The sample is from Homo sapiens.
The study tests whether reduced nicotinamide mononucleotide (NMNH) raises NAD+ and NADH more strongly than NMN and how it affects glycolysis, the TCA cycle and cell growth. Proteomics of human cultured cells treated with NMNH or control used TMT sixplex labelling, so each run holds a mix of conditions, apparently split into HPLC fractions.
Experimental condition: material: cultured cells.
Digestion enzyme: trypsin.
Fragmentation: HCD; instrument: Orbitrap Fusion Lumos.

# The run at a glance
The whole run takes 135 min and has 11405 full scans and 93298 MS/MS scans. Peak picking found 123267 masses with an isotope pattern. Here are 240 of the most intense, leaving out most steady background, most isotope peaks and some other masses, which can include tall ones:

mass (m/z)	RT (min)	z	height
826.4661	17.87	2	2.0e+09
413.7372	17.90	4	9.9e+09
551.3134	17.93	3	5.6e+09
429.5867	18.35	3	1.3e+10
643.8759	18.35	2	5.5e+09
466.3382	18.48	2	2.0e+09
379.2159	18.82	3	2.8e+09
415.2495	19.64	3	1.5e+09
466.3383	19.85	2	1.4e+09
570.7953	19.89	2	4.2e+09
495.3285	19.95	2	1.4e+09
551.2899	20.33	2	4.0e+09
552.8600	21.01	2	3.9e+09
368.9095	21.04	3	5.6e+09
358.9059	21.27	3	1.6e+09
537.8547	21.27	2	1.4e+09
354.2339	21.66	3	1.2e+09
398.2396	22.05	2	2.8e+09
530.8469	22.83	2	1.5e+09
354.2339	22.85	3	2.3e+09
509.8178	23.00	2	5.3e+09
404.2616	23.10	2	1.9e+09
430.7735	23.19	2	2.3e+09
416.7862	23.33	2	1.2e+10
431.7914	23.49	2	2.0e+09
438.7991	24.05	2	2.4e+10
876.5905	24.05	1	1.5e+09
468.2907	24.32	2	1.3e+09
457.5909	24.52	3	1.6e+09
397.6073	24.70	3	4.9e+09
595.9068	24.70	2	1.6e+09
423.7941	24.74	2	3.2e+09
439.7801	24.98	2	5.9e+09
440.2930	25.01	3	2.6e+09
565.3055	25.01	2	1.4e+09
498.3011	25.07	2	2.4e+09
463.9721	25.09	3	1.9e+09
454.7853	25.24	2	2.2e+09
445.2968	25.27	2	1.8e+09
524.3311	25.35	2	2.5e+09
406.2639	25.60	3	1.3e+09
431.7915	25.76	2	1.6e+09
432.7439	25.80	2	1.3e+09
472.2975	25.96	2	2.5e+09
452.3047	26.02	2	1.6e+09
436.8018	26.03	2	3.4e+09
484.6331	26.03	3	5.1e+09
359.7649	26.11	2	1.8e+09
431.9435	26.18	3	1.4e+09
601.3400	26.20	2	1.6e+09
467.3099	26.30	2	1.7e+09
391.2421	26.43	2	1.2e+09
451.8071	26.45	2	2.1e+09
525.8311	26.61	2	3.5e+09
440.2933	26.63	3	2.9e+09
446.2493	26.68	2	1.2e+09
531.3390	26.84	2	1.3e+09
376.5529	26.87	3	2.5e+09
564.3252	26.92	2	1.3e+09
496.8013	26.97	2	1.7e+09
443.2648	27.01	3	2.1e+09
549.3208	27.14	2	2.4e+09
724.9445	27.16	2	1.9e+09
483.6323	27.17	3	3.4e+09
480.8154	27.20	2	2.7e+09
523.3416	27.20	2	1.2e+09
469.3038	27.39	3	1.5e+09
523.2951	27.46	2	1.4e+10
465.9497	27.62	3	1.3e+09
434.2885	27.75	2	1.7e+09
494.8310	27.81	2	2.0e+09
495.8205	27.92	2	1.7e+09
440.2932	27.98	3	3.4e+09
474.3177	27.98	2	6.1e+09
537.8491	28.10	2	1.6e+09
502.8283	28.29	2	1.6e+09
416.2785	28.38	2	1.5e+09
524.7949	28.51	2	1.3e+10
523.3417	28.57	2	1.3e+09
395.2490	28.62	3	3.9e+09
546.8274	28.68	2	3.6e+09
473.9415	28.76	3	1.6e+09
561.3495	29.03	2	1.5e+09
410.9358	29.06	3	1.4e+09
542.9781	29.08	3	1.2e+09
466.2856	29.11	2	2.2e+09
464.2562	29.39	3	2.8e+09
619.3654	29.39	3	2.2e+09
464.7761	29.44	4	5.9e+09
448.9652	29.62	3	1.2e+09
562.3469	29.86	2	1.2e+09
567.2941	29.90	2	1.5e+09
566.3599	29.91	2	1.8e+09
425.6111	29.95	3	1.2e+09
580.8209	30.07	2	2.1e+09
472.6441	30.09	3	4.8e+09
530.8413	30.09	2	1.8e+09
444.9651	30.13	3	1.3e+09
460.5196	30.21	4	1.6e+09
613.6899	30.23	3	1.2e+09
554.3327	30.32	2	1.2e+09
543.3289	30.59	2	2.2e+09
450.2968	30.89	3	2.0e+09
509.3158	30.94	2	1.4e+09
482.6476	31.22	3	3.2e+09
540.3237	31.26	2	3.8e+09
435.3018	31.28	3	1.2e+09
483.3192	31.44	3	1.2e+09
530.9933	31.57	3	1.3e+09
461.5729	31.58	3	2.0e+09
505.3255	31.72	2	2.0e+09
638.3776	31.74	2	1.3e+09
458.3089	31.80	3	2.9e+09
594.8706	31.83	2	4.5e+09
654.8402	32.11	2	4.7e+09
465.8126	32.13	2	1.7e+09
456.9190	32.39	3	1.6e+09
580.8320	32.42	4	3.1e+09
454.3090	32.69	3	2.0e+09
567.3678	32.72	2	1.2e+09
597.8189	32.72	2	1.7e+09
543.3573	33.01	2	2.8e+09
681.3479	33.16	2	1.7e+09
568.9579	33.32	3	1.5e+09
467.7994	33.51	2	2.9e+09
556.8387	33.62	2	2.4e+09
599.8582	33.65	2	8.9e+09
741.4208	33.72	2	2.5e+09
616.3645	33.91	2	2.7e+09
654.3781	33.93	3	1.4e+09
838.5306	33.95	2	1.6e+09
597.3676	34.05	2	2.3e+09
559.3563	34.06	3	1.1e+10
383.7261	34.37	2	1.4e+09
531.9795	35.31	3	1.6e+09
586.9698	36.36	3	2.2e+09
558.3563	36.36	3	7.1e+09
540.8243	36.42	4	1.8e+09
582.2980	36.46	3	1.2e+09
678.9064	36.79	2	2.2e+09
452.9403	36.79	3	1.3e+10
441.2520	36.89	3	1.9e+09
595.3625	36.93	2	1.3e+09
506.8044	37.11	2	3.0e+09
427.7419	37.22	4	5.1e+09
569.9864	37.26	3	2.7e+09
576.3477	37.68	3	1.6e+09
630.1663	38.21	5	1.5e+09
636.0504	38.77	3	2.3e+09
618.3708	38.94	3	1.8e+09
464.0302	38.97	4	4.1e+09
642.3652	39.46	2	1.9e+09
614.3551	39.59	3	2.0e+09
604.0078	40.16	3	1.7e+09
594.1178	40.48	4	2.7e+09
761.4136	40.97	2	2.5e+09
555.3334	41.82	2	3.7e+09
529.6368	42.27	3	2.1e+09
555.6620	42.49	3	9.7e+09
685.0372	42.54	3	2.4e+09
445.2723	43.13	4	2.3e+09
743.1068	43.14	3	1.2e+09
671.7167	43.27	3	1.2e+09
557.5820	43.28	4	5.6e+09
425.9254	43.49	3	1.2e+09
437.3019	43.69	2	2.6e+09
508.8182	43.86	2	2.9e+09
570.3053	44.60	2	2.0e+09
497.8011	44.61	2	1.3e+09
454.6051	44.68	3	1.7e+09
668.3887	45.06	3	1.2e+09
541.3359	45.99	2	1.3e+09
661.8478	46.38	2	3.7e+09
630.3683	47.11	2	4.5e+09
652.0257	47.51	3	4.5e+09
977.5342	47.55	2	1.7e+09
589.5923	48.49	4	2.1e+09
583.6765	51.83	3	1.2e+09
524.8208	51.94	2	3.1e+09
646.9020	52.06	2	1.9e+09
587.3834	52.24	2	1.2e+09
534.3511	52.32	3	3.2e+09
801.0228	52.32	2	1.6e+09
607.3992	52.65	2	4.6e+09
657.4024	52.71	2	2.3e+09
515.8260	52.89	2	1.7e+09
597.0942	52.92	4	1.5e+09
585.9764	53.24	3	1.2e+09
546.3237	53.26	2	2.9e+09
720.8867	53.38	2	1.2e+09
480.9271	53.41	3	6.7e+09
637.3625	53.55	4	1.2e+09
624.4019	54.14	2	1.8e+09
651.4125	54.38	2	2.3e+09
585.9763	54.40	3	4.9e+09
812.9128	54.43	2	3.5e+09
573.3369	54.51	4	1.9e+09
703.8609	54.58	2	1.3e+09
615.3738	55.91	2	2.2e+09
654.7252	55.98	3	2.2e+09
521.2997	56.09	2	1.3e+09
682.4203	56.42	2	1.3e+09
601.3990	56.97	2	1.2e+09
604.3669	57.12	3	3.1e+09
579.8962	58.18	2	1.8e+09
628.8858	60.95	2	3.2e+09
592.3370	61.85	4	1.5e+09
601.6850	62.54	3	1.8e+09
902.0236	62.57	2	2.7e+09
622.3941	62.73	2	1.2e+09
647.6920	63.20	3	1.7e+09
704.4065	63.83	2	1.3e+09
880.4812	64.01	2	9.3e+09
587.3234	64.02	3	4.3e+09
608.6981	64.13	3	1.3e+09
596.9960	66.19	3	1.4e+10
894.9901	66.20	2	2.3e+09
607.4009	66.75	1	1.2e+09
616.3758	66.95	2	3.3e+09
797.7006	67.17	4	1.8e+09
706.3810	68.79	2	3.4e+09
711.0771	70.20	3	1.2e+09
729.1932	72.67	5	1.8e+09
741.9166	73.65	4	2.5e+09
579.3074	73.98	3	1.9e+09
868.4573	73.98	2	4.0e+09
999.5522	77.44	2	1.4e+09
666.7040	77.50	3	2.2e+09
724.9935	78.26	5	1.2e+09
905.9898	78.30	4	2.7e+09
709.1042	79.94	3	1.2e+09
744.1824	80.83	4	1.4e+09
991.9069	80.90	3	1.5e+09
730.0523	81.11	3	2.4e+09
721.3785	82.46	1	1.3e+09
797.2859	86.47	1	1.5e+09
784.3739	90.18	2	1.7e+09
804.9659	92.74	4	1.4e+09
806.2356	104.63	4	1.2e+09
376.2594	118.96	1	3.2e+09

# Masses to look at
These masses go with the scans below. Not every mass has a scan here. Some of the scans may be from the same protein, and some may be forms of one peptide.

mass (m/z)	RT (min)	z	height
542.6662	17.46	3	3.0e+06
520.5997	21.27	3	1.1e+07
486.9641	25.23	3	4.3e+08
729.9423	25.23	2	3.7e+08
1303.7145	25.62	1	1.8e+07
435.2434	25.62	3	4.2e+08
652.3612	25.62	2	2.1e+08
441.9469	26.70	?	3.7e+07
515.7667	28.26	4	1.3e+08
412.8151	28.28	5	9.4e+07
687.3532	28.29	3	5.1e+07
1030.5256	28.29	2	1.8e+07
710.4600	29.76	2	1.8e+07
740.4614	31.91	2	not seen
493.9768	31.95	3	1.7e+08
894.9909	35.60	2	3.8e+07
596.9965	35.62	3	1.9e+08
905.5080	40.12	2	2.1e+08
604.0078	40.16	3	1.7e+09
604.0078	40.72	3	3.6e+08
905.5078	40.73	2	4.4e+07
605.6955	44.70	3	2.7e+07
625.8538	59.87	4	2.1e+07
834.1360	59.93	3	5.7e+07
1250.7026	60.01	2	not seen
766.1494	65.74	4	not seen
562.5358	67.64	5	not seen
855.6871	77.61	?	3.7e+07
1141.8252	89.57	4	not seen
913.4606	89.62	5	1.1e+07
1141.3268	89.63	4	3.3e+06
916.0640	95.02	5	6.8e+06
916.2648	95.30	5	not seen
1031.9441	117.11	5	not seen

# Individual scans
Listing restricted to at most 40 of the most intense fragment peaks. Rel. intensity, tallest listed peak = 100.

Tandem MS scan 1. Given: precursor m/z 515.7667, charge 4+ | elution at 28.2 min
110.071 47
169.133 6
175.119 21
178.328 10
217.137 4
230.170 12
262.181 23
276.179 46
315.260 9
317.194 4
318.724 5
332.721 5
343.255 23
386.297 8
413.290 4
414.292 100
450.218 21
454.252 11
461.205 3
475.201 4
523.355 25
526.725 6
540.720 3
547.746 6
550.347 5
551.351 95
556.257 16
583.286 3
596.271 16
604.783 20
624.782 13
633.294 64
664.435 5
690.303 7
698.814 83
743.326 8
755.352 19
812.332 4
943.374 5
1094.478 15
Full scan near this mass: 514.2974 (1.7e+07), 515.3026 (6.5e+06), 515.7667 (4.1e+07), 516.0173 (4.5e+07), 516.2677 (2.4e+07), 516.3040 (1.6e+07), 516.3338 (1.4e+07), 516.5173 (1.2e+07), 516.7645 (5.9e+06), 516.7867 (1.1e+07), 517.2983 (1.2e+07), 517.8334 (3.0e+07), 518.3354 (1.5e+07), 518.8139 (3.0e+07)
Annotation: {"175.119": "y1", "317.194": "y3", "454.252": "y4", "743.326": "y6", "450.218": "y7 2+", "556.257": "y9 2+", "604.783": "y10 2+", "633.294": "y11 2+", "698.814": "y12 2+", "755.352": "y13 2+", "343.255": "b1", "414.292": "b2", "551.351": "b3", "276.179": "b3 2+", "664.435": "b4", "332.721": "b4 2+", "1094.478": "y9-NH3", "547.746": "y9-NH3 2+", "596.271": "y10-NH3 2+", "624.782": "y11-NH3 2+", "690.303": "y12-NH3 2+", "315.260": "a1", "386.297": "a2", "523.355": "a3", "110.071": "imm. H", "230.170": "cleaved tag"}
Ranked matches:
* (+229.16)-IAHIMGPPDRC(+57.02)EHAAR (confidence 99%)
Source protein: Far upstream element-binding protein 2 (KHSRP, Q92945)

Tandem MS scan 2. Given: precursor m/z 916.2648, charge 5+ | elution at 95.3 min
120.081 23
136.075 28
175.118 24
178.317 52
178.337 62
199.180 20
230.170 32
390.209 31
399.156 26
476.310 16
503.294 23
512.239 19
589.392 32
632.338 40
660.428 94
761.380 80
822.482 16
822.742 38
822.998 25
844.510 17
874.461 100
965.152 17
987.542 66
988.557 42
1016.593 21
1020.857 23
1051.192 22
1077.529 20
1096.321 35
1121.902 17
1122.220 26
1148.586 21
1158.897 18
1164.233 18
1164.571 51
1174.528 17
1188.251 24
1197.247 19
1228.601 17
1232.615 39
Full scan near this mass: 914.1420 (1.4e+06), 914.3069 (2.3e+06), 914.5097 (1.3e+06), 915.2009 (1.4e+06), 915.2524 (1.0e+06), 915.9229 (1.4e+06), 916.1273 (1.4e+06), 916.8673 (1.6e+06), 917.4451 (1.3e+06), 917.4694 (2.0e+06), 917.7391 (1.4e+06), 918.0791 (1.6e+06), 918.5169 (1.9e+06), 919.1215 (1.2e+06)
Annotation: {"175.118": "y1", "390.209": "y3", "503.294": "y4", "632.338": "y5", "761.380": "y6", "874.461": "y7", "987.542": "y8", "476.310": "b2", "589.392": "b3", "660.428": "b4", "844.510": "b6", "1016.593": "b8", "1164.233": "b30 3+", "1197.247": "b31 3+", "120.081": "imm. F", "230.170": "cleaved tag", "1164.571": "b30 3+ isotope"}
Ranked matches:
* (+229.16)-FVLAPSATPAEAFIQHDETRDHVEVC(+57.02)PDAGVIIEELSQR selected as M+1 (confidence 90%)
Source protein: Protein arginine methyltransferase NDUFAF7, mitochondrial (NDUFAF7, Q7L592)

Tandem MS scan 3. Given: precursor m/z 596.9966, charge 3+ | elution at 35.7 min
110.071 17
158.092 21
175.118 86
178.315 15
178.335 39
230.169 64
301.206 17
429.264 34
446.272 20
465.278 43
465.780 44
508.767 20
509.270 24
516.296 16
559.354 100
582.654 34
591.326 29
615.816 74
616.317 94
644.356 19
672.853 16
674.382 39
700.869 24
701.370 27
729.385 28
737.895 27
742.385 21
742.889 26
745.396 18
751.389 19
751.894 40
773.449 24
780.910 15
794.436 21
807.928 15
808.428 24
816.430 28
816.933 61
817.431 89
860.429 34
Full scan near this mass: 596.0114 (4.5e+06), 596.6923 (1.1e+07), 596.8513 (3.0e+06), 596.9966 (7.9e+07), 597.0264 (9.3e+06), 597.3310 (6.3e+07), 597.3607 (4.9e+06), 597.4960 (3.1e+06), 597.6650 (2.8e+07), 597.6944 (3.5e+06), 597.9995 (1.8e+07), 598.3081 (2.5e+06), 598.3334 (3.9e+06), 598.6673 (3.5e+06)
Annotation: {"175.118": "y1", "446.272": "y4", "559.354": "y5", "674.382": "y6", "773.449": "y7", "465.278": "y8 2+", "301.206": "b1", "429.264": "b2", "516.296": "b3", "644.356": "b4", "745.396": "b5", "860.429": "b6", "508.767": "b7 2+", "615.816": "b9 2+", "700.869": "b11 2+", "751.389": "b12 2+", "807.928": "b13 2+", "158.092": "y1-NH3", "742.385": "b12-H2O 2+", "230.169": "cleaved tag", "465.780": "y8 2+ isotope", "509.270": "b7 2+ isotope", "616.317": "b9 2+ isotope", "701.370": "b11 2+ isotope", "742.889": "b12-H2O 2+ isotope", "808.428": "b13 2+ isotope"}
Ranked matches:
* (+229.16)-AQSQTDRVDLGTLR (confidence 99%)
Source protein: HLA class I histocompatibility antigen, A alpha chain (HLA-A, P04439)

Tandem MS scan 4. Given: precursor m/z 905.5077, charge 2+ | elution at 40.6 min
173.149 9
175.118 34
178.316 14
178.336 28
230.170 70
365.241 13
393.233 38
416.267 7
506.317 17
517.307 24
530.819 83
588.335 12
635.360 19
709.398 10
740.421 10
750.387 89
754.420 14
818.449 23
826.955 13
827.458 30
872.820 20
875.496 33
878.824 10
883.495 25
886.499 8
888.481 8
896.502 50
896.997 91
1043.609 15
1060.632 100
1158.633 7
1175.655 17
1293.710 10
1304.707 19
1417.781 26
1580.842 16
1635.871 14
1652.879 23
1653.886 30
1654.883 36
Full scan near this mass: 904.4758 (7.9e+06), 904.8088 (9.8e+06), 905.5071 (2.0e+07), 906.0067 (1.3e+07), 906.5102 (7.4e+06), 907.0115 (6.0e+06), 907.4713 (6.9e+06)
Annotation: {"175.118": "y1", "416.267": "y3", "517.307": "y4", "1060.632": "y7", "530.819": "y7 2+", "1175.655": "y8", "588.335": "y8 2+", "1304.707": "y9", "1417.781": "y10", "709.398": "y10 2+", "393.233": "b1", "506.317": "b2", "635.360": "b3", "750.387": "b4", "1293.710": "b7", "754.420": "b9 2+", "818.449": "b10 2+", "1043.609": "y7-NH3", "1158.633": "y8-NH3", "365.241": "a1", "896.502": "precursor-H2O 2+", "896.997": "precursor-NH3 2+", "230.170": "cleaved tag"}
Ranked matches:
* (+229.16)-YLEN(+0.98)GK(+229.16)ETLQR (confidence 99%)
Source protein: HLA class I histocompatibility antigen, A alpha chain (HLA-A, P04439) (or a close relative)

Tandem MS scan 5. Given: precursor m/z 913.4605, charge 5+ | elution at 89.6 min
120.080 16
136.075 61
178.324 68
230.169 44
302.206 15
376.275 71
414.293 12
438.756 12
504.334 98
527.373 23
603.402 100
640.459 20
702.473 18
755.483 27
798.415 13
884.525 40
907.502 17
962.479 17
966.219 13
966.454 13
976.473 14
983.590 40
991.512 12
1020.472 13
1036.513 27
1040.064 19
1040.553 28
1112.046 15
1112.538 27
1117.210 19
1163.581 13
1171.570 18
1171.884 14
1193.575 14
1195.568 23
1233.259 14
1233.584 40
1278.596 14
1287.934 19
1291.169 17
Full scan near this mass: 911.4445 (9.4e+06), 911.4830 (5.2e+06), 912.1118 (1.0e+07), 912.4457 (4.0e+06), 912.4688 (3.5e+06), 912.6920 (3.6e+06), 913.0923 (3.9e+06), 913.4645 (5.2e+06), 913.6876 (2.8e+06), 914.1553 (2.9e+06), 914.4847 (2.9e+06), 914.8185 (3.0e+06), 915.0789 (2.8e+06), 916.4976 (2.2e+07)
Annotation: {"376.275": "y1", "504.334": "y2", "603.402": "y3", "302.206": "y3 2+", "702.473": "y4", "907.502": "y11 2+", "414.293": "b2", "527.373": "b3", "640.459": "b4", "755.483": "b5", "884.525": "b6", "983.590": "b7", "976.473": "b15 2+", "1112.046": "b18 2+", "1193.575": "b19 2+", "1117.210": "b25 3+", "1171.570": "b26 3+", "1233.259": "b28 3+", "136.075": "imm. Y", "230.169": "cleaved tag", "1112.538": "b18 2+ isotope", "1233.584": "b28 3+ isotope"}
Ranked matches:
* (+229.16)-ALLIDEVC(+57.02)C(+57.02)QNDGPHSALYTMMK(+229.16)DQYANYVVQK(+229.16) selected as M+1 (confidence 90%)
Source protein: Pumilio homolog 2 (PUM2, Q8TB72)

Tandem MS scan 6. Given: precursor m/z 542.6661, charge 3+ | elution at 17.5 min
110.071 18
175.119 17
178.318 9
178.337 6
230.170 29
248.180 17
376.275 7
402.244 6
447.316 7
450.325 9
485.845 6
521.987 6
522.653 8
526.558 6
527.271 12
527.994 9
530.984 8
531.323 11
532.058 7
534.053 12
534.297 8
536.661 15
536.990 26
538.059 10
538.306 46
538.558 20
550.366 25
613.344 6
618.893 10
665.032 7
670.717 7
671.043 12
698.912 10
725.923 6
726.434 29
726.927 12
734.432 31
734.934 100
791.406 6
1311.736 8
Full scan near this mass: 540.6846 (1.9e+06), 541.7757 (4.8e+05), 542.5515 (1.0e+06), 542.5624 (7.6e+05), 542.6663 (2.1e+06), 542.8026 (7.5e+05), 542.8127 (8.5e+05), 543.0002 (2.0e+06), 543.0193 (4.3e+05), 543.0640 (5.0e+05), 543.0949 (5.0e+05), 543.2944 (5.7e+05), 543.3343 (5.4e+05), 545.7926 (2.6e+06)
Annotation: {"175.119": "y1", "527.271": "y4", "450.325": "b4 2+", "485.845": "b5 2+", "550.366": "b6 2+", "618.893": "b7 2+", "726.434": "b9 2+", "534.297": "y7-NH3 2+", "536.661": "precursor-H2O 3+", "536.990": "precursor-NH3 3+", "110.071": "imm. H", "230.170": "cleaved tag"}
Ranked matches:
* (+229.16)-KALK(+229.16)AEHTNR (confidence 50%)
* K(+229.16)ALK(+229.16)AEHTNR (confidence 15%)
* other (confidence 35%)
Positional isomers that this scan does not fully resolve.
Source protein: Transcriptional repressor p66-beta (GATAD2B, Q8WXI9), if the peptide is right

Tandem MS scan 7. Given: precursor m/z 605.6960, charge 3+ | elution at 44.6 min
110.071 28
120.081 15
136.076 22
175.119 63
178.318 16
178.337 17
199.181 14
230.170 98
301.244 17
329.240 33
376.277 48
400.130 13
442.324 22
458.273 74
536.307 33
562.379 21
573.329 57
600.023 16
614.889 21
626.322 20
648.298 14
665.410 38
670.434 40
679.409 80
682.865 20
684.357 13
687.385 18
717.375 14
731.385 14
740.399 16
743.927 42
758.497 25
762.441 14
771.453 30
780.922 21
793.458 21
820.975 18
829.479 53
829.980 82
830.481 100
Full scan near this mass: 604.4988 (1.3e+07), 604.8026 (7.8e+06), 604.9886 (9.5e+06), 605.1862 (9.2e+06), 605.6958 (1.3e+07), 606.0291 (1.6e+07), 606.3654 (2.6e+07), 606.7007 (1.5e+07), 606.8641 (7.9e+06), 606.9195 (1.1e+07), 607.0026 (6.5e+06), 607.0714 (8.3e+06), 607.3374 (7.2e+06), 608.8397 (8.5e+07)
Annotation: {"175.119": "y1", "458.273": "y4", "573.329": "y8 2+", "687.385": "y10 2+", "743.927": "y11 2+", "329.240": "b1", "442.324": "b2", "670.434": "b4", "614.889": "b7 2+", "679.409": "b8 2+", "771.453": "b10 2+", "762.441": "b10-H2O 2+", "301.244": "a1", "600.023": "precursor-NH3 3+", "230.170": "cleaved tag"}
Ranked matches:
* (+229.16)-VLLDK(+229.16)SNEPSVR (confidence 99%)
Source protein: Protein arginine methyltransferase NDUFAF7, mitochondrial (NDUFAF7, Q7L592)

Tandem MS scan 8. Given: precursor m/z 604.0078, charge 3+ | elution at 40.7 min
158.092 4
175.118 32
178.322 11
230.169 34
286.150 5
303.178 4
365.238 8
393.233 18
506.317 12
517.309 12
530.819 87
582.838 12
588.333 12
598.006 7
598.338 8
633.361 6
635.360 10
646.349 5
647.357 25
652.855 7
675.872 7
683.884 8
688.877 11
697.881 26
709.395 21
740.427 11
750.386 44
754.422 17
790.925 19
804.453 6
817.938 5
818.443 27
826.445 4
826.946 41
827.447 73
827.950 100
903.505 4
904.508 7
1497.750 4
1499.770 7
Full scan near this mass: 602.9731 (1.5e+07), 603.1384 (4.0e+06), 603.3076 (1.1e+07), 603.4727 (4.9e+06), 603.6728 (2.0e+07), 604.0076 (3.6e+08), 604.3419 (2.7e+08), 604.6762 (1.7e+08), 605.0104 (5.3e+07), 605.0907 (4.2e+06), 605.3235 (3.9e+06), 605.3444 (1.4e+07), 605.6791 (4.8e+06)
Same neutral mass as scan 4, at another charge and at about the same time. The peaks in common include scan 4's b3, b4, b9 2+, y1, y4, y7 2+, y8 2+ and y10 2+.
Annotation: {"175.118": "y1", "303.178": "y2", "517.309": "y4", "646.349": "y5", "530.819": "y7 2+", "588.333": "y8 2+", "652.855": "y9 2+", "709.395": "y10 2+", "393.233": "b1", "506.317": "b2", "635.360": "b3", "750.386": "b4", "582.838": "b6 2+", "647.357": "b7 2+", "697.881": "b8 2+", "754.422": "b9 2+", "158.092": "y1-NH3", "286.150": "y2-NH3", "688.877": "b8-H2O 2+", "365.238": "a1", "598.006": "precursor-H2O 3+", "598.338": "precursor-NH3 3+", "230.169": "cleaved tag"}
Ranked matches:
* (+229.16)-YLEN(+0.98)GK(+229.16)ETLQR (confidence 99%)
Source protein: HLA class I histocompatibility antigen, A alpha chain (HLA-A, P04439) (or a close relative)

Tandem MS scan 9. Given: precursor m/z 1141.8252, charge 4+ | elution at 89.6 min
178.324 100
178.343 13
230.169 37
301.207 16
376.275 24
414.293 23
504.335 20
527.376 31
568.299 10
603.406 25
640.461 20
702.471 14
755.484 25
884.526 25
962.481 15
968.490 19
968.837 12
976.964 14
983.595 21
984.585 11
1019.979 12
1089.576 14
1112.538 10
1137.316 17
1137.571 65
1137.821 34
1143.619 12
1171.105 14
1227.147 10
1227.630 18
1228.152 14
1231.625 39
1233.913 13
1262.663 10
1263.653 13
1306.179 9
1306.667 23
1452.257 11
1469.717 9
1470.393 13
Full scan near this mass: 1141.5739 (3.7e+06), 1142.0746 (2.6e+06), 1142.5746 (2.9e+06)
Annotation: {"376.275": "y1", "504.335": "y2", "603.406": "y3", "702.471": "y4", "1227.147": "y16 2+", "1262.663": "y17 2+", "1306.179": "y18 2+", "301.207": "b1", "414.293": "b2", "527.376": "b3", "640.461": "b4", "755.484": "b5", "884.526": "b6", "983.595": "b7", "1143.619": "b8", "1019.979": "b16 2+", "230.169": "cleaved tag"}
Ranked matches:
* (+229.16)-ALLIDEVC(+57.02)C(+57.02)QNDGPHSALYTMMK(+229.16)DQYANYVVQK(+229.16) selected as M+2 (confidence 85%)
* other (confidence 15%)
Source protein: Pumilio homolog 2 (PUM2, Q8TB72)

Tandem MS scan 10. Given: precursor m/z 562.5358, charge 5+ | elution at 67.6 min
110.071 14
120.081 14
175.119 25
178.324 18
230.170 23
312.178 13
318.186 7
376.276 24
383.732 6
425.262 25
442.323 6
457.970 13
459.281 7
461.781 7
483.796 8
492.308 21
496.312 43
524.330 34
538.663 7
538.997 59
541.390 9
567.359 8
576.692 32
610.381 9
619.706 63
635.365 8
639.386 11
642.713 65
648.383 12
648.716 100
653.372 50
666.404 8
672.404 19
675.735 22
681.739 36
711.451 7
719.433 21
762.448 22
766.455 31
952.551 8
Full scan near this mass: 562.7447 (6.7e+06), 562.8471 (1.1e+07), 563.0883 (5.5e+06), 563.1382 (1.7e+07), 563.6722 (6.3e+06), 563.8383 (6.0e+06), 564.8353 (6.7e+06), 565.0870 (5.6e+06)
Annotation: {"175.119": "y1", "312.178": "y2", "425.262": "y3", "524.330": "y4", "653.372": "y5", "766.455": "y6", "383.732": "y6 2+", "952.551": "y8", "457.970": "b6 3+", "496.312": "b7 3+", "538.997": "b8 3+", "576.692": "b9 3+", "619.706": "b10 3+", "648.716": "b11 3+", "681.739": "b12 3+", "719.433": "b13 3+", "762.448": "b14 3+", "635.365": "y5-H2O", "110.071": "imm. H", "230.170": "cleaved tag"}
Ranked matches:
* (+229.16)-ALK(+229.16)ENK(+229.16)DQLESVLEVLHR (confidence 99%)
Source protein: Pleckstrin homology domain-containing family A member 7 (PLEKHA7, Q6IQ23)

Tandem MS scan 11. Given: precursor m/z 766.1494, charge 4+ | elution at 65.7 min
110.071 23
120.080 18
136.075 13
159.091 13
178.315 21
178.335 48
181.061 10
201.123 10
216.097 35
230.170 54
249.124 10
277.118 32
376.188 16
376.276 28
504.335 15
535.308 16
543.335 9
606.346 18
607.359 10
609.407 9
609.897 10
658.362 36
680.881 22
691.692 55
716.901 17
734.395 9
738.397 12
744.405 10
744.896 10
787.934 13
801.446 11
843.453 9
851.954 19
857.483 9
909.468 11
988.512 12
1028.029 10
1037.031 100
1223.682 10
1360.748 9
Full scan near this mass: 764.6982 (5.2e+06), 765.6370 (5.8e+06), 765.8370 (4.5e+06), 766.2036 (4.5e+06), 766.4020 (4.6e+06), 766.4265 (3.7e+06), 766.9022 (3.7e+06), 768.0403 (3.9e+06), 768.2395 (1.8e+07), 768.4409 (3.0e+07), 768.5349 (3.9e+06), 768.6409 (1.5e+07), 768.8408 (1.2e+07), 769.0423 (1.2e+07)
Annotation: {"1223.682": "y9", "1360.748": "y10", "680.881": "y10 2+", "738.397": "y11 2+", "787.934": "y12 2+", "851.954": "y13 2+", "909.468": "y14 2+", "988.512": "y16 2+", "1037.031": "y17 2+", "691.692": "y17 3+", "216.097": "b2", "843.453": "y13-NH3 2+", "1028.029": "y17-H2O 2+", "201.123": "internal LS", "249.124": "internal FE-CO", "277.118": "internal FE", "376.188": "internal VFE", "110.071": "imm. H", "120.080": "imm. F", "136.075": "imm. Y", "230.170": "cleaved tag"}
Ranked matches:
* SQLSVFEVVPGTDQVDHAAAVK(+229.16)EYSR (confidence 90%)
Source protein: Germinal-center associated nuclear protein (MCM3AP, O60318)

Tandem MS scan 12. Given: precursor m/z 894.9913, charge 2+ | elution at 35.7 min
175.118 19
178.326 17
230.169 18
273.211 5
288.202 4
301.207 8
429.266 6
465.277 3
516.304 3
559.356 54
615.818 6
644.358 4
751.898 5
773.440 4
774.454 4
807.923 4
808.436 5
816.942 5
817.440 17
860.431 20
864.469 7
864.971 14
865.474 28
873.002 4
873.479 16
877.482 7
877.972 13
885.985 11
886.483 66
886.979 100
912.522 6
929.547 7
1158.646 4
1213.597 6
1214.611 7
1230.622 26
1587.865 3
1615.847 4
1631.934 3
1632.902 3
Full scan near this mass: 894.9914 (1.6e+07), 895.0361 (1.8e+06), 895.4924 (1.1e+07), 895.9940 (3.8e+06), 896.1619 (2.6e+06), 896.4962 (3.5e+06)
Same neutral mass as scan 3, in a different charge state and at about the same time. Shared peaks include that scan's b4, b6, b9 2+, b13 2+, y1, y5, y7 and y8 2+.
Annotation: {"175.118": "y1", "288.202": "y2", "559.356": "y5", "773.440": "y7", "929.547": "y8", "465.277": "y8 2+", "301.207": "b1", "429.266": "b2", "516.304": "b3", "644.358": "b4", "860.431": "b6", "1230.622": "b9", "615.818": "b9 2+", "807.923": "b13 2+", "912.522": "y8-NH3", "1213.597": "b9-NH3", "273.211": "a1", "885.985": "precursor-H2O 2+", "886.483": "precursor-NH3 2+", "230.169": "cleaved tag", "886.979": "precursor-NH3 2+ isotope", "1214.611": "b9-NH3 isotope"}
Ranked matches:
* (+229.16)-AQSQTDRVDLGTLR (confidence 99%)
Source protein: HLA class I histocompatibility antigen, A alpha chain (HLA-A, P04439)

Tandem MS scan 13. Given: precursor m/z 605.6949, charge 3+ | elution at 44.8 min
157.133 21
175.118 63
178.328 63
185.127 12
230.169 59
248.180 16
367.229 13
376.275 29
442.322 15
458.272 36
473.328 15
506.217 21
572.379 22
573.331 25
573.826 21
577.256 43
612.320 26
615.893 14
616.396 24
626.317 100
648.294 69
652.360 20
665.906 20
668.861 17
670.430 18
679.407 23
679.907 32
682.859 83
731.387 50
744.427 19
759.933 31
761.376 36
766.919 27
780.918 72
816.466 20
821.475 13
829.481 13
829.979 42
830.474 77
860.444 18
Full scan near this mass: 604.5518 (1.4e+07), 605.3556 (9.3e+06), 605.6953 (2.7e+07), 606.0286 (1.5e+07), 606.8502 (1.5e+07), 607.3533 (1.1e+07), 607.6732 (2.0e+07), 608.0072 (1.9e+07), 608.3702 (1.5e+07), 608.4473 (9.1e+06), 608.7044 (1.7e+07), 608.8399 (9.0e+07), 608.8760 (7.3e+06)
The same precursor as scan 7 and at about the same time. Shared peaks include that scan's b2, b4, b8 2+, y1, y4 and y8 2+.
Annotation: {"175.118": "y1", "458.272": "y4", "573.331": "y8 2+", "442.322": "b2", "670.430": "b4", "679.407": "b8 2+", "230.169": "cleaved tag", "679.907": "b8 2+ isotope"}
Ranked matches:
* (+229.16)-VLLDK(+229.16)SNEPSVR (confidence 90%)
Source protein: Protein arginine methyltransferase NDUFAF7, mitochondrial (NDUFAF7, Q7L592)

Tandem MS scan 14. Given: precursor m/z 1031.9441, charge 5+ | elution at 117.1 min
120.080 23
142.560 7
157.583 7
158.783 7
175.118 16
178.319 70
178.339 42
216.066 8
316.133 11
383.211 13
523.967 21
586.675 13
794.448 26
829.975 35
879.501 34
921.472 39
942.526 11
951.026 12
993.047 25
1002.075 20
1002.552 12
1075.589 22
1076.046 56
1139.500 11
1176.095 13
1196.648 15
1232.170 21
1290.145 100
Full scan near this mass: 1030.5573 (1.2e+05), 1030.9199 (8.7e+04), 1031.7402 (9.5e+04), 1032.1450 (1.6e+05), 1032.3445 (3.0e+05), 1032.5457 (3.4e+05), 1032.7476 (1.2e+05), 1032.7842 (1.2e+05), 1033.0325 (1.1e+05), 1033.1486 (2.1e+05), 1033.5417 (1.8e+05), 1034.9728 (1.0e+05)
Annotation: nothing assigned
Ranked matches: unidentified

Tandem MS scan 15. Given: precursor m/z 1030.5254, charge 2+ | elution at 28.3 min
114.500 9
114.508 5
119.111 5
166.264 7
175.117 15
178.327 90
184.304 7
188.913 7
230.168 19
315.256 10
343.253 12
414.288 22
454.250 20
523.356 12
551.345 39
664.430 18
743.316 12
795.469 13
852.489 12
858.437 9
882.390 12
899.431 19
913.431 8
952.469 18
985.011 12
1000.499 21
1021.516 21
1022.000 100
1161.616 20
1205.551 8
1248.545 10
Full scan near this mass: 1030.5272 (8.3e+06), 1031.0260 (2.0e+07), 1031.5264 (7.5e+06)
The same neutral mass as scan 1, at another charge and at about the same time. The peaks in common include that scan's b1, b2, b3, b4, y1, y4 and y6.
Annotation: {"175.117": "y1", "454.250": "y4", "743.316": "y6", "899.431": "y7", "343.253": "b1", "414.288": "b2", "551.345": "b3", "664.430": "b4", "795.469": "b5", "852.489": "b6", "1161.616": "b9", "882.390": "y7-NH3", "1248.545": "y11-NH3", "315.256": "a1", "523.356": "a3", "1021.516": "precursor-H2O 2+", "1022.000": "precursor-NH3 2+", "230.168": "cleaved tag"}
Ranked matches:
* (+229.16)-IAHIMGPPDRC(+57.02)EHAAR (confidence 99%)
Source protein: Far upstream element-binding protein 2 (KHSRP, Q92945)

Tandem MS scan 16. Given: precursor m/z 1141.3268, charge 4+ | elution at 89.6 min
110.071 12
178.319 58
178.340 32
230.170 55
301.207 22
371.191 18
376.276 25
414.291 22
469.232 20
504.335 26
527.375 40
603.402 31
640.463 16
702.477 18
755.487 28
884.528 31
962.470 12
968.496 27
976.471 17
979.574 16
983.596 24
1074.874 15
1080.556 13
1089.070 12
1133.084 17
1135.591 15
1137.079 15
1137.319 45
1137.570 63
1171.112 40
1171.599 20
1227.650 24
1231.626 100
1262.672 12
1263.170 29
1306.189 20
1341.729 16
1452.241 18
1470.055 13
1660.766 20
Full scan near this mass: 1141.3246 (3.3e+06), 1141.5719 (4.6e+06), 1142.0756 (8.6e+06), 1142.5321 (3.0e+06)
Annotation: {"376.276": "y1", "504.335": "y2", "603.402": "y3", "702.477": "y4", "979.574": "y6", "1341.729": "y9", "1089.070": "y14 2+", "1262.672": "y17 2+", "1306.189": "y18 2+", "301.207": "b1", "414.291": "b2", "527.375": "b3", "640.463": "b4", "755.487": "b5", "884.528": "b6", "983.596": "b7", "976.471": "b15 2+", "1080.556": "y14-NH3 2+", "1137.079": "precursor-NH3 4+", "110.071": "imm. H", "230.170": "cleaved tag", "1263.170": "y17 2+ isotope"}
Ranked matches:
* (+229.16)-ALLIDEVC(+57.02)C(+57.02)QNDGPHSALYTMMK(+229.16)DQYANYVVQK(+229.16) (confidence 99%)
Source protein: Pumilio homolog 2 (PUM2, Q8TB72)

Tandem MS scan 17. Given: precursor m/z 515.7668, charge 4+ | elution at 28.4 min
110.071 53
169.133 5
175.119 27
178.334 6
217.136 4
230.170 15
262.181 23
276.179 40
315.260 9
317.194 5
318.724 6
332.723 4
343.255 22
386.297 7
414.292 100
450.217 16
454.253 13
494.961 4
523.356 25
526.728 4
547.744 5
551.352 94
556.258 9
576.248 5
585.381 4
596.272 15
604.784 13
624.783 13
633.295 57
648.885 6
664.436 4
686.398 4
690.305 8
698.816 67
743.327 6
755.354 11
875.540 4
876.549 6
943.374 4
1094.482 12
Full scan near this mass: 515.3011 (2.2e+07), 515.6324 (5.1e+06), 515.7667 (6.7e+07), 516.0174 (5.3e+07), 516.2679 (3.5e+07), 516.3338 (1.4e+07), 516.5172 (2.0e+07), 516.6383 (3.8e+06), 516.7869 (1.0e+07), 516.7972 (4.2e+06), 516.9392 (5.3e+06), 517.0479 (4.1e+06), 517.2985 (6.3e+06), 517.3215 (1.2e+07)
Same precursor as scan 1 and at about the same time. Recurring here: that scan's y4, y6, y7 2+, y9 2+, y10 2+, y11 2+, y12 2+ and y13 2+.
Annotation: {"175.119": "y1", "317.194": "y3", "454.253": "y4", "743.327": "y6", "450.217": "y7 2+", "556.258": "y9 2+", "604.784": "y10 2+", "633.295": "y11 2+", "698.816": "y12 2+", "755.354": "y13 2+", "343.255": "b1", "414.292": "b2", "551.352": "b3", "276.179": "b3 2+", "664.436": "b4", "332.723": "b4 2+", "1094.482": "y9-NH3", "547.744": "y9-NH3 2+", "596.272": "y10-NH3 2+", "624.783": "y11-NH3 2+", "690.305": "y12-NH3 2+", "315.260": "a1", "386.297": "a2", "523.356": "a3", "110.071": "imm. H", "230.170": "cleaved tag"}
Ranked matches:
* (+229.16)-IAHIMGPPDRC(+57.02)EHAAR (confidence 99%)
Source protein: Far upstream element-binding protein 2 (KHSRP, Q92945)

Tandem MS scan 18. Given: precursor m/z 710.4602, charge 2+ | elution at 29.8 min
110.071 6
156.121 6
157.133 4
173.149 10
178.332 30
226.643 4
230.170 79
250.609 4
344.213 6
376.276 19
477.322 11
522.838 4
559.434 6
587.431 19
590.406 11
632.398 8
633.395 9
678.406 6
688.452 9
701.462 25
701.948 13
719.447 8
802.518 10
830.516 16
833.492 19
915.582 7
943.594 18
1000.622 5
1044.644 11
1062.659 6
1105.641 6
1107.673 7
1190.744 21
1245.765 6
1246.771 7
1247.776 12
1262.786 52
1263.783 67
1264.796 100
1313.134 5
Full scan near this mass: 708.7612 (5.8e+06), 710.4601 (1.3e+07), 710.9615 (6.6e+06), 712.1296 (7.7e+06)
Annotation: {"376.276": "y1", "590.406": "y3", "719.447": "y4", "833.492": "y6", "587.431": "b1", "701.462": "b3", "830.516": "b4", "1044.644": "b6", "559.434": "a1", "802.518": "a4", "701.948": "precursor-NH3 2+", "230.170": "cleaved tag"}
Ranked matches:
* (+229.16)-K(+229.16)GGETIK(+229.16) (confidence 70%)
* (+229.16)-K(+229.16)GGETLK(+229.16) (confidence 10%)
* other (confidence 20%)
The sequence fits with Ile and with Leu.
Source protein: Far upstream element-binding protein 2 (KHSRP, Q92945) (or a close relative), if the peptide is right

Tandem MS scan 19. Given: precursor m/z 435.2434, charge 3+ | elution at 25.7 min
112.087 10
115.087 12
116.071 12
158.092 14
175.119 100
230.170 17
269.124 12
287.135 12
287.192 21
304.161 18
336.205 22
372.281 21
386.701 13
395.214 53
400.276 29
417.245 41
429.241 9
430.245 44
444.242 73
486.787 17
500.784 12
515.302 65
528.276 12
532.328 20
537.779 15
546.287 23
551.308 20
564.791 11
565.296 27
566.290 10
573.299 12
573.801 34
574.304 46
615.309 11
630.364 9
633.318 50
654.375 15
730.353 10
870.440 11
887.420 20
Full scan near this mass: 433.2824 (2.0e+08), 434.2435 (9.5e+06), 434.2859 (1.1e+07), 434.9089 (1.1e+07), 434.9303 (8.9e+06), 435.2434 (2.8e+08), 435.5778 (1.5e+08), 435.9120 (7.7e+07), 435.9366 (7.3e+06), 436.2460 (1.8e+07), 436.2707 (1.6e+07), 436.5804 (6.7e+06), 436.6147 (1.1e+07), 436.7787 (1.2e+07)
Annotation: {"175.119": "y1", "304.161": "y2", "417.245": "y3", "546.287": "y4", "287.192": "b1", "444.242": "b6 2+", "500.784": "b7 2+", "158.092": "y1-NH3", "287.135": "y2-NH3", "528.276": "y4-H2O", "429.241": "precursor-H2O 3+", "112.087": "imm. R-NH3", "230.170": "cleaved tag"}
Ranked matches:
* (+229.16)-GVSREEIER (confidence 99%)
Source protein: Death-associated protein kinase 2 (DAPK2, Q9UIK4) (or a close relative)

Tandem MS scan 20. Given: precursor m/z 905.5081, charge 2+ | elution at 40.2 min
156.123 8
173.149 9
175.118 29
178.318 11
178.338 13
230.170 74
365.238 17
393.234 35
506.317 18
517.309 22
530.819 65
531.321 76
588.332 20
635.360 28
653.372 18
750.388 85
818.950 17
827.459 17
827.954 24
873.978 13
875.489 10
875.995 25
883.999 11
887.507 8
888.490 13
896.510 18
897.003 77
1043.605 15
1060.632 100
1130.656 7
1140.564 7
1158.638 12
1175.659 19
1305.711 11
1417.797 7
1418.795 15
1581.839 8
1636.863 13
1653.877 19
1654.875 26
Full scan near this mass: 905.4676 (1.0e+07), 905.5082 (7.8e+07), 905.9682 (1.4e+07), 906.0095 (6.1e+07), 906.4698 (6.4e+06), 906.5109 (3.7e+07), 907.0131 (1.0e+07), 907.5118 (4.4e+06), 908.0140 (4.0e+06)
The same neutral mass as scan 8, in a different charge state and at about the same time. The peaks in common include scan 8's b1, b2, b3, b4, y1, y4, y7 2+ and y8 2+.
Annotation: {"175.118": "y1", "517.309": "y4", "1060.632": "y7", "530.819": "y7 2+", "1175.659": "y8", "588.332": "y8 2+", "1417.797": "y10", "393.234": "b1", "506.317": "b2", "635.360": "b3", "750.388": "b4", "1043.605": "y7-NH3", "1158.638": "y8-NH3", "365.238": "a1", "896.510": "precursor-H2O 2+", "897.003": "precursor-NH3 2+", "230.170": "cleaved tag", "531.321": "y7 2+ isotope"}
Ranked matches:
* (+229.16)-YLEN(+0.98)GK(+229.16)ETLQR (confidence 99%)
Source protein: HLA class I histocompatibility antigen, A alpha chain (HLA-A, P04439) (or a close relative)

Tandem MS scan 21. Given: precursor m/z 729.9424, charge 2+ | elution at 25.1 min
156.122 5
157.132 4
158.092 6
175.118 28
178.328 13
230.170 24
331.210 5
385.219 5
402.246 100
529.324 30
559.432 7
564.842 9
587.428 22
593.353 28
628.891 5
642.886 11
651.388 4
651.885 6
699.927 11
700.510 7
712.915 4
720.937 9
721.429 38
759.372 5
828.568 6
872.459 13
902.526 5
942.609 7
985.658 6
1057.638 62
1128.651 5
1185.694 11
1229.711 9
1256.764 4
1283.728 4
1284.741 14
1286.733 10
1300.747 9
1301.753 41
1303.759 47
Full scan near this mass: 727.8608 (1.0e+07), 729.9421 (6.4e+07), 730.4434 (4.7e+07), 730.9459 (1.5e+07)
Annotation: {"175.118": "y1", "331.210": "y3", "402.246": "y4", "759.372": "y7", "872.459": "y8", "587.428": "b1", "700.510": "b2", "828.568": "b3", "942.609": "b4", "1057.638": "b5", "529.324": "b5 2+", "564.842": "b6 2+", "1185.694": "b7", "593.353": "b7 2+", "642.886": "b8 2+", "158.092": "y1-NH3", "385.219": "y4-NH3", "559.432": "a1", "720.937": "precursor-H2O 2+", "721.429": "precursor-NH3 2+", "230.170": "cleaved tag"}
Ranked matches:
* (+229.16)-K(+229.16)IQNDAGVR (confidence 99%)
Source protein: Far upstream element-binding protein 2 (KHSRP, Q92945) (or a close relative)

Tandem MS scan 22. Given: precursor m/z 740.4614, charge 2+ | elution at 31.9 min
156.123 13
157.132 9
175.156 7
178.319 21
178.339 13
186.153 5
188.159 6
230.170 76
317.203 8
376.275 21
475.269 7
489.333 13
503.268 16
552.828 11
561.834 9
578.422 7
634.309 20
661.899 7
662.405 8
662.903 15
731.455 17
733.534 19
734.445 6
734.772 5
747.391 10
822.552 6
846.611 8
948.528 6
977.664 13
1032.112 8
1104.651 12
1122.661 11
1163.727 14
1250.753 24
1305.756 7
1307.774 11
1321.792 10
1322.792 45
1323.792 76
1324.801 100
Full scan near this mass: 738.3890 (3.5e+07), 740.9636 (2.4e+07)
Annotation: {"376.275": "y1", "733.534": "y2", "846.611": "y3", "977.664": "y4", "489.333": "y4 2+", "1163.727": "y6", "317.203": "b1", "503.268": "b3", "634.309": "b4", "747.391": "b5", "1104.651": "b6", "552.828": "b6 2+", "475.269": "a3", "731.455": "precursor-H2O 2+", "230.170": "cleaved tag"}
Ranked matches:
* (+229.16)-SGEMIK(+229.16)K(+229.16) (confidence 99%)
Source protein: Far upstream element-binding protein 2 (KHSRP, Q92945)

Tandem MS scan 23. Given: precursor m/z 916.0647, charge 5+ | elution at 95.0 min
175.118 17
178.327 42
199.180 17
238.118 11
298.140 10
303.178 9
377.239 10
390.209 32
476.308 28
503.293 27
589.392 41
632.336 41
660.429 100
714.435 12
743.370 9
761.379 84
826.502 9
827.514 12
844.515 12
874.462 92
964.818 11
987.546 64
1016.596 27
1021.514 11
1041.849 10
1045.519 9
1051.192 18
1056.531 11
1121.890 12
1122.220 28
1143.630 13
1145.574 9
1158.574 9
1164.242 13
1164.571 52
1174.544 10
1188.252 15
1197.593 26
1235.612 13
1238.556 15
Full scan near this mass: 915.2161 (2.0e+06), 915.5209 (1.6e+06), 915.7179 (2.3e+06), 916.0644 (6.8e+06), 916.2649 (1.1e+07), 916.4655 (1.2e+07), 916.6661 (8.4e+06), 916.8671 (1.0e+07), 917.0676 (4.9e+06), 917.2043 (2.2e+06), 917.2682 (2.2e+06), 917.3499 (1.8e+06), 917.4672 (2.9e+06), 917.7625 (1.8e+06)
Annotation: {"175.118": "y1", "303.178": "y2", "390.209": "y3", "503.293": "y4", "632.336": "y5", "761.379": "y6", "874.462": "y7", "987.546": "y8", "1143.630": "y10", "377.239": "b1", "476.308": "b2", "589.392": "b3", "660.429": "b4", "844.515": "b6", "1016.596": "b8", "1164.242": "b30 3+", "743.370": "y6-H2O", "826.502": "b6-H2O", "298.140": "internal PAE", "1164.571": "b30 3+ isotope"}
Ranked matches:
* (+229.16)-FVLAPSATPAEAFIQHDETRDHVEVC(+57.02)PDAGVIIEELSQR (confidence 90%)
Source protein: Protein arginine methyltransferase NDUFAF7, mitochondrial (NDUFAF7, Q7L592)

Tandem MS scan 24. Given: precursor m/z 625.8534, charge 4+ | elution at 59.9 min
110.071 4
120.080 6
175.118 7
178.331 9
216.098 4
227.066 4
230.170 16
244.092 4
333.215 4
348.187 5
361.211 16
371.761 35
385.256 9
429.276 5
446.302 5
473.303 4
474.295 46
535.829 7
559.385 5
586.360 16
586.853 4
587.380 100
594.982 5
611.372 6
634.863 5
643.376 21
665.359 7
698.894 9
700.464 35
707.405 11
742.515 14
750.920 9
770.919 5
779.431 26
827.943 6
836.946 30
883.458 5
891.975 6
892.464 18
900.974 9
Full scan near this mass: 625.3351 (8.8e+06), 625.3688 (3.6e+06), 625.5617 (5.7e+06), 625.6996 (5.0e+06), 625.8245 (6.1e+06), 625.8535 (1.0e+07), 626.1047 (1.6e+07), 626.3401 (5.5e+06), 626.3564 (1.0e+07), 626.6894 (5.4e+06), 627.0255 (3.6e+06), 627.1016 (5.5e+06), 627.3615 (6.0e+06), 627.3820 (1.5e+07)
Annotation: {"175.118": "y1", "385.256": "y3", "742.515": "y4", "371.761": "y4 2+", "429.276": "y5 2+", "535.829": "y7 2+", "586.360": "y8 2+", "643.376": "y9 2+", "707.405": "y10 2+", "750.920": "y11 2+", "779.431": "y12 2+", "836.946": "y13 2+", "900.974": "y14 2+", "361.211": "b1", "474.295": "b2", "587.380": "b3", "700.464": "b4", "634.863": "y9-NH3 2+", "698.894": "y10-NH3 2+", "770.919": "y12-NH3 2+", "827.943": "y13-H2O 2+", "891.975": "y14-H2O 2+", "892.464": "y14-NH3 2+", "333.215": "a1", "446.302": "a2", "559.385": "a3", "216.098": "internal SQ", "244.092": "internal QD", "230.170": "cleaved tag"}
Ranked matches:
* (+229.16)-MILIQDGSQNTNVDK(+229.16)PLR (confidence 99%)
Source protein: Far upstream element-binding protein 2 (KHSRP, Q92945)

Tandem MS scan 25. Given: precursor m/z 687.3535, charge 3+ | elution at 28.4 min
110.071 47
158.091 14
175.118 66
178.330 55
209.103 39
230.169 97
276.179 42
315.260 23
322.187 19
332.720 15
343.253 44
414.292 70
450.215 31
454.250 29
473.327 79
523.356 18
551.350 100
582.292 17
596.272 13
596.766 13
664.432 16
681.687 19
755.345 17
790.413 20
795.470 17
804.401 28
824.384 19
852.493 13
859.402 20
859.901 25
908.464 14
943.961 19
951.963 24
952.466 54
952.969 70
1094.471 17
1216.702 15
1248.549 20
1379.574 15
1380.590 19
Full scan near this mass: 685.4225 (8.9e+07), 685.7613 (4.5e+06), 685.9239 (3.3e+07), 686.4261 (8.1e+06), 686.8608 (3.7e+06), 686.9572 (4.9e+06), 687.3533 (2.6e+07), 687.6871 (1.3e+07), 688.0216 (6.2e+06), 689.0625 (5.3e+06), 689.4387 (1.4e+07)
Same neutral mass as scan 17, in a different charge state and at about the same time. Recurring here: scan 17's b2, b3, b3 2+, b4, b4 2+, y1, y4 and y7 2+.
Annotation: {"175.118": "y1", "454.250": "y4", "450.215": "y7 2+", "859.402": "y15 2+", "343.253": "b1", "414.292": "b2", "551.350": "b3", "276.179": "b3 2+", "664.432": "b4", "332.720": "b4 2+", "795.470": "b5", "852.493": "b6", "158.091": "y1-NH3", "1094.471": "y9-NH3", "596.272": "y10-NH3 2+", "1248.549": "y11-NH3", "315.260": "a1", "523.356": "a3", "209.103": "internal AH", "322.187": "internal AHI", "110.071": "imm. H", "230.169": "cleaved tag", "859.901": "y15 2+ isotope"}
Ranked matches:
* (+229.16)-IAHIMGPPDRC(+57.02)EHAAR (confidence 99%)
Source protein: Far upstream element-binding protein 2 (KHSRP, Q92945)

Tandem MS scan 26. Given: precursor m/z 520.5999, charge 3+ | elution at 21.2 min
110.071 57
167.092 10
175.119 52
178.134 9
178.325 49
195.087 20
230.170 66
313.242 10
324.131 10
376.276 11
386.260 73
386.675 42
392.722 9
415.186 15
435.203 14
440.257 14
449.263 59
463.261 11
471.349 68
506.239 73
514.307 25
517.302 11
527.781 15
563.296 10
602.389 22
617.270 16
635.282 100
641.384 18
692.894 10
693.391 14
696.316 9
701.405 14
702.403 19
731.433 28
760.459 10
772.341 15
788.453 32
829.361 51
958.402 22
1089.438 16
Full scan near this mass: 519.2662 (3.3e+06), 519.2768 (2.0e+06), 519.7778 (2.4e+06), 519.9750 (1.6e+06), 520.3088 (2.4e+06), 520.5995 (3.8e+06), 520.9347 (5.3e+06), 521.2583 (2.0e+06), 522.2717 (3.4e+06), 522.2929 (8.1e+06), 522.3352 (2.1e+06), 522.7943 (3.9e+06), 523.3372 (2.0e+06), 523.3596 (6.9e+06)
Annotation: {"175.119": "y1", "435.203": "y3", "506.239": "y4", "635.282": "y5", "772.341": "y6", "386.675": "y6 2+", "829.361": "y7", "415.186": "y7 2+", "958.402": "y8", "1089.438": "y9", "471.349": "b2", "602.389": "b3", "731.433": "b4", "788.453": "b5", "463.261": "b6 2+", "527.781": "b7 2+", "563.296": "b8 2+", "617.270": "y5-H2O", "760.459": "a5", "167.092": "internal GH-CO", "195.087": "internal GH", "324.131": "internal EGH", "110.071": "imm. H", "230.170": "cleaved tag"}
Ranked matches:
* LK(+229.16)MEGHEAMER (confidence 99%)
Source protein: Transcriptional repressor p66-beta (GATAD2B, Q8WXI9)

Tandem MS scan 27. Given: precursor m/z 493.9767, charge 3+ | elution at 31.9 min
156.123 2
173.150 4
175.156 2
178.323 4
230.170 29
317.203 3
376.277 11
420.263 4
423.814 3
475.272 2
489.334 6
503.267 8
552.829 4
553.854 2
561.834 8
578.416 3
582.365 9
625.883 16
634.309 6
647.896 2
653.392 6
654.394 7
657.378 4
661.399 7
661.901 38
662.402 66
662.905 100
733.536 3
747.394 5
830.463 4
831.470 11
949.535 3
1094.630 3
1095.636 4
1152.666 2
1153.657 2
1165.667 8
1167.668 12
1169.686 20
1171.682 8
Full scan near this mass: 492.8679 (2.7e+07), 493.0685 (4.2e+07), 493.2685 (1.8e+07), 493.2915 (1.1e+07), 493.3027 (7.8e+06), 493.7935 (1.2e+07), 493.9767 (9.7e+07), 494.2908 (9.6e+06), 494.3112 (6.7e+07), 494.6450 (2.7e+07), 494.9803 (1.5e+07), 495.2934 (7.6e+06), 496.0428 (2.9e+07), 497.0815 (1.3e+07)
The same neutral mass as scan 22, at another charge and at about the same time. The peaks in common include that scan's b1, b3, b4, b5, b6 2+, y1, y2 and y4 2+.
Annotation: {"376.277": "y1", "733.536": "y2", "423.814": "y3 2+", "489.334": "y4 2+", "553.854": "y5 2+", "582.365": "y6 2+", "317.203": "b1", "503.267": "b3", "634.309": "b4", "747.394": "b5", "552.829": "b6 2+", "475.272": "a3", "230.170": "cleaved tag"}
Ranked matches:
* (+229.16)-SGEMIK(+229.16)K(+229.16) (confidence 90%)
Source protein: Far upstream element-binding protein 2 (KHSRP, Q92945)

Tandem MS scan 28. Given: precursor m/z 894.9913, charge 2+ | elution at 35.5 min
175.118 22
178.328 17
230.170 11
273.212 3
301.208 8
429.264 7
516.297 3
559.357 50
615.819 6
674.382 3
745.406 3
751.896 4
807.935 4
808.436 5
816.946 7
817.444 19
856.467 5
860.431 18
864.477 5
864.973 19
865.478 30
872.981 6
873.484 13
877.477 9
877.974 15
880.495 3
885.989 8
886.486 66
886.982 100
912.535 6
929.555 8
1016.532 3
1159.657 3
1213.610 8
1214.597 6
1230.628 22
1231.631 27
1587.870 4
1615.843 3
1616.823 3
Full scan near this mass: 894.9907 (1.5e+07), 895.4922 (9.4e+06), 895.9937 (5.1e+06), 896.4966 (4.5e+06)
The same precursor as scan 12 and at about the same time. Recurring here: scan 12's b3, b6, b9, b9 2+, b13 2+, y1, y5 and y8.
Annotation: {"175.118": "y1", "559.357": "y5", "674.382": "y6", "929.555": "y8", "301.208": "b1", "429.264": "b2", "516.297": "b3", "745.406": "b5", "860.431": "b6", "1016.532": "b7", "1230.628": "b9", "615.819": "b9 2+", "807.935": "b13 2+", "912.535": "y8-NH3", "1213.610": "b9-NH3", "273.212": "a1", "885.989": "precursor-H2O 2+", "886.486": "precursor-NH3 2+", "230.170": "cleaved tag", "808.436": "b13 2+ isotope", "886.982": "precursor-NH3 2+ isotope", "1231.631": "b9 isotope"}
Ranked matches:
* (+229.16)-AQSQTDRVDLGTLR (confidence 99%)
Source protein: HLA class I histocompatibility antigen, A alpha chain (HLA-A, P04439)

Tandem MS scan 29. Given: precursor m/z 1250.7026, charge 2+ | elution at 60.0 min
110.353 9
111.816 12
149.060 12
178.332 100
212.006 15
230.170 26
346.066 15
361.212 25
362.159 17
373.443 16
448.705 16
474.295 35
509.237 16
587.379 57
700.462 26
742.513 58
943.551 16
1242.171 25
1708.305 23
The same neutral mass as scan 24, in a different charge state and at about the same time. Recurring here: scan 24's b1, b2, b3, b4 and y4.
Annotation: {"742.513": "y4", "361.212": "b1", "474.295": "b2", "587.379": "b3", "700.462": "b4", "943.551": "b6", "230.170": "cleaved tag"}
Ranked matches:
* (+229.16)-MILIQDGSQNTNVDK(+229.16)PLR (confidence 90%)
Source protein: Far upstream element-binding protein 2 (KHSRP, Q92945)

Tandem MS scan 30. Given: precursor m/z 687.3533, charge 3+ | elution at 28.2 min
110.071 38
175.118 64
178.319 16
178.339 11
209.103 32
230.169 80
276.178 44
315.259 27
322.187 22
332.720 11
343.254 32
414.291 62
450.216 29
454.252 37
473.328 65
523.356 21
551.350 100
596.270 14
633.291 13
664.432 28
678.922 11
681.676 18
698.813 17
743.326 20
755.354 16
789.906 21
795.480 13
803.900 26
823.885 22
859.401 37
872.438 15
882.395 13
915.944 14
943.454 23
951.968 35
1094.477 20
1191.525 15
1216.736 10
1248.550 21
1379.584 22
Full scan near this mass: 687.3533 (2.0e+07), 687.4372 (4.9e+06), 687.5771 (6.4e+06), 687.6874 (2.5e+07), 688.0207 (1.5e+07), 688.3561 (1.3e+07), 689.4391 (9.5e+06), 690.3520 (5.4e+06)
The same neutral mass as scan 17, in a different charge state and at about the same time. Recurring here: scan 17's b4 2+, y1, y4, y6, y7 2+, y11 2+, y12 2+ and y13 2+.
Annotation: {"175.118": "y1", "454.252": "y4", "743.326": "y6", "450.216": "y7 2+", "633.291": "y11 2+", "698.813": "y12 2+", "755.354": "y13 2+", "823.885": "y14 2+", "859.401": "y15 2+", "343.254": "b1", "414.291": "b2", "551.350": "b3", "276.178": "b3 2+", "664.432": "b4", "332.720": "b4 2+", "795.480": "b5", "803.900": "b12 2+", "872.438": "b13 2+", "882.395": "y7-NH3", "1094.477": "y9-NH3", "1191.525": "y10-NH3", "596.270": "y10-NH3 2+", "1248.550": "y11-NH3", "1379.584": "y12-NH3", "315.259": "a1", "523.356": "a3", "681.676": "precursor-NH3 3+", "209.103": "internal AH", "322.187": "internal AHI", "110.071": "imm. H", "230.169": "cleaved tag"}
Ranked matches:
* (+229.16)-IAHIMGPPDRC(+57.02)EHAAR (confidence 99%)
Source protein: Far upstream element-binding protein 2 (KHSRP, Q92945)

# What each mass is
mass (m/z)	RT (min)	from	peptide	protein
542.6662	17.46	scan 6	(+229.16)-KALK(+229.16)AEHTNR (only a guess)	GATAD2B, if the peptide is right
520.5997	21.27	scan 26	LK(+229.16)MEGHEAMER	GATAD2B
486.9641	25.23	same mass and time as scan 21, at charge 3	(+229.16)-K(+229.16)IQNDAGVR	KHSRP (or a close relative)
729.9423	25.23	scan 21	(+229.16)-K(+229.16)IQNDAGVR	KHSRP (or a close relative)
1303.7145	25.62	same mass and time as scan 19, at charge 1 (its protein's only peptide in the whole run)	(+229.16)-GVSREEIER	DAPK2 (or a close relative) (rests on one peptide)
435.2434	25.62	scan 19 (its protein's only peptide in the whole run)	(+229.16)-GVSREEIER	DAPK2 (or a close relative) (rests on one peptide)
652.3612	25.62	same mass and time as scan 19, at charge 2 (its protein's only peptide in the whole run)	(+229.16)-GVSREEIER	DAPK2 (or a close relative) (rests on one peptide)
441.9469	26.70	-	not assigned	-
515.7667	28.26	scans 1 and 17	(+229.16)-IAHIMGPPDRC(+57.02)EHAAR	KHSRP
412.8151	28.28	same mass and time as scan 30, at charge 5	(+229.16)-IAHIMGPPDRC(+57.02)EHAAR	KHSRP
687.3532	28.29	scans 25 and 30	(+229.16)-IAHIMGPPDRC(+57.02)EHAAR	KHSRP
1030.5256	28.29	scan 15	(+229.16)-IAHIMGPPDRC(+57.02)EHAAR	KHSRP
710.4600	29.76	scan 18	(+229.16)-K(+229.16)GGETIK(+229.16) (uncertain)	KHSRP (or a close relative), if the peptide is right
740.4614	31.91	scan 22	(+229.16)-SGEMIK(+229.16)K(+229.16)	KHSRP
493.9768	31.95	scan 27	(+229.16)-SGEMIK(+229.16)K(+229.16)	KHSRP
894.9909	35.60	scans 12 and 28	(+229.16)-AQSQTDRVDLGTLR	HLA-A
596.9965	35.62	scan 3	(+229.16)-AQSQTDRVDLGTLR	HLA-A
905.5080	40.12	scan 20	(+229.16)-YLEN(+0.98)GK(+229.16)ETLQR	HLA-A (or a close relative)
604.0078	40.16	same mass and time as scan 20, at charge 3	(+229.16)-YLEN(+0.98)GK(+229.16)ETLQR	HLA-A (or a close relative)
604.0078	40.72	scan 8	(+229.16)-YLEN(+0.98)GK(+229.16)ETLQR	HLA-A (or a close relative)
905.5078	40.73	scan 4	(+229.16)-YLEN(+0.98)GK(+229.16)ETLQR	HLA-A (or a close relative)
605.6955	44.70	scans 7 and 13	(+229.16)-VLLDK(+229.16)SNEPSVR	NDUFAF7
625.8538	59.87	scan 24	(+229.16)-MILIQDGSQNTNVDK(+229.16)PLR	KHSRP
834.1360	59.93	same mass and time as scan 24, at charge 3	(+229.16)-MILIQDGSQNTNVDK(+229.16)PLR	KHSRP
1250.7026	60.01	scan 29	(+229.16)-MILIQDGSQNTNVDK(+229.16)PLR	KHSRP
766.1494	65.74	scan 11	SQLSVFEVVPGTDQVDHAAAVK(+229.16)EYSR	MCM3AP
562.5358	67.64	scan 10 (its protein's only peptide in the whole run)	(+229.16)-ALK(+229.16)ENK(+229.16)DQLESVLEVLHR	PLEKHA7 (rests on one peptide)
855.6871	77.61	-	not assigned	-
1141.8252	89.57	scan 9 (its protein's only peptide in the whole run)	(+229.16)-ALLIDEVC(+57.02)C(+57.02)QNDGPHSALYTMMK(+229.16)DQYANYVVQK(+229.16) selected as M+2	PUM2 (rests on one peptide)
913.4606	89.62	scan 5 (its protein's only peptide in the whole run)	(+229.16)-ALLIDEVC(+57.02)C(+57.02)QNDGPHSALYTMMK(+229.16)DQYANYVVQK(+229.16) selected as M+1	PUM2 (rests on one peptide)
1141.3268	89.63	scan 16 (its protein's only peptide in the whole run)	(+229.16)-ALLIDEVC(+57.02)C(+57.02)QNDGPHSALYTMMK(+229.16)DQYANYVVQK(+229.16)	PUM2 (rests on one peptide)
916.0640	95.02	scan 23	(+229.16)-FVLAPSATPAEAFIQHDETRDHVEVC(+57.02)PDAGVIIEELSQR	NDUFAF7
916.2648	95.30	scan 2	(+229.16)-FVLAPSATPAEAFIQHDETRDHVEVC(+57.02)PDAGVIIEELSQR selected as M+1	NDUFAF7
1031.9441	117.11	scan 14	not assigned	-

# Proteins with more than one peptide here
- Scans 1, 15, 17, 21, 22, 24, 25, 27, 29 and 30: 4 peptides of Far upstream element-binding protein 2 (KHSRP, Q92945). These scans cover residues 267-284, 341-355 and 369-384 of its 711 residues. 1 of the peptides could also come from a close relative. Scan 18 may belong here too.
- Scans 2, 7, 13 and 23: 2 peptides of Protein arginine methyltransferase NDUFAF7, mitochondrial (NDUFAF7, Q7L592). These scans cover residues 250-288 and 371-382 of its 441 residues.
- Scans 3, 4, 8, 12, 20 and 28: 2 peptides of HLA class I histocompatibility antigen, A alpha chain (HLA-A, P04439). These scans cover residues 93-106 and 195-205 of its 365 residues. 1 of the peptides could also come from a close relative.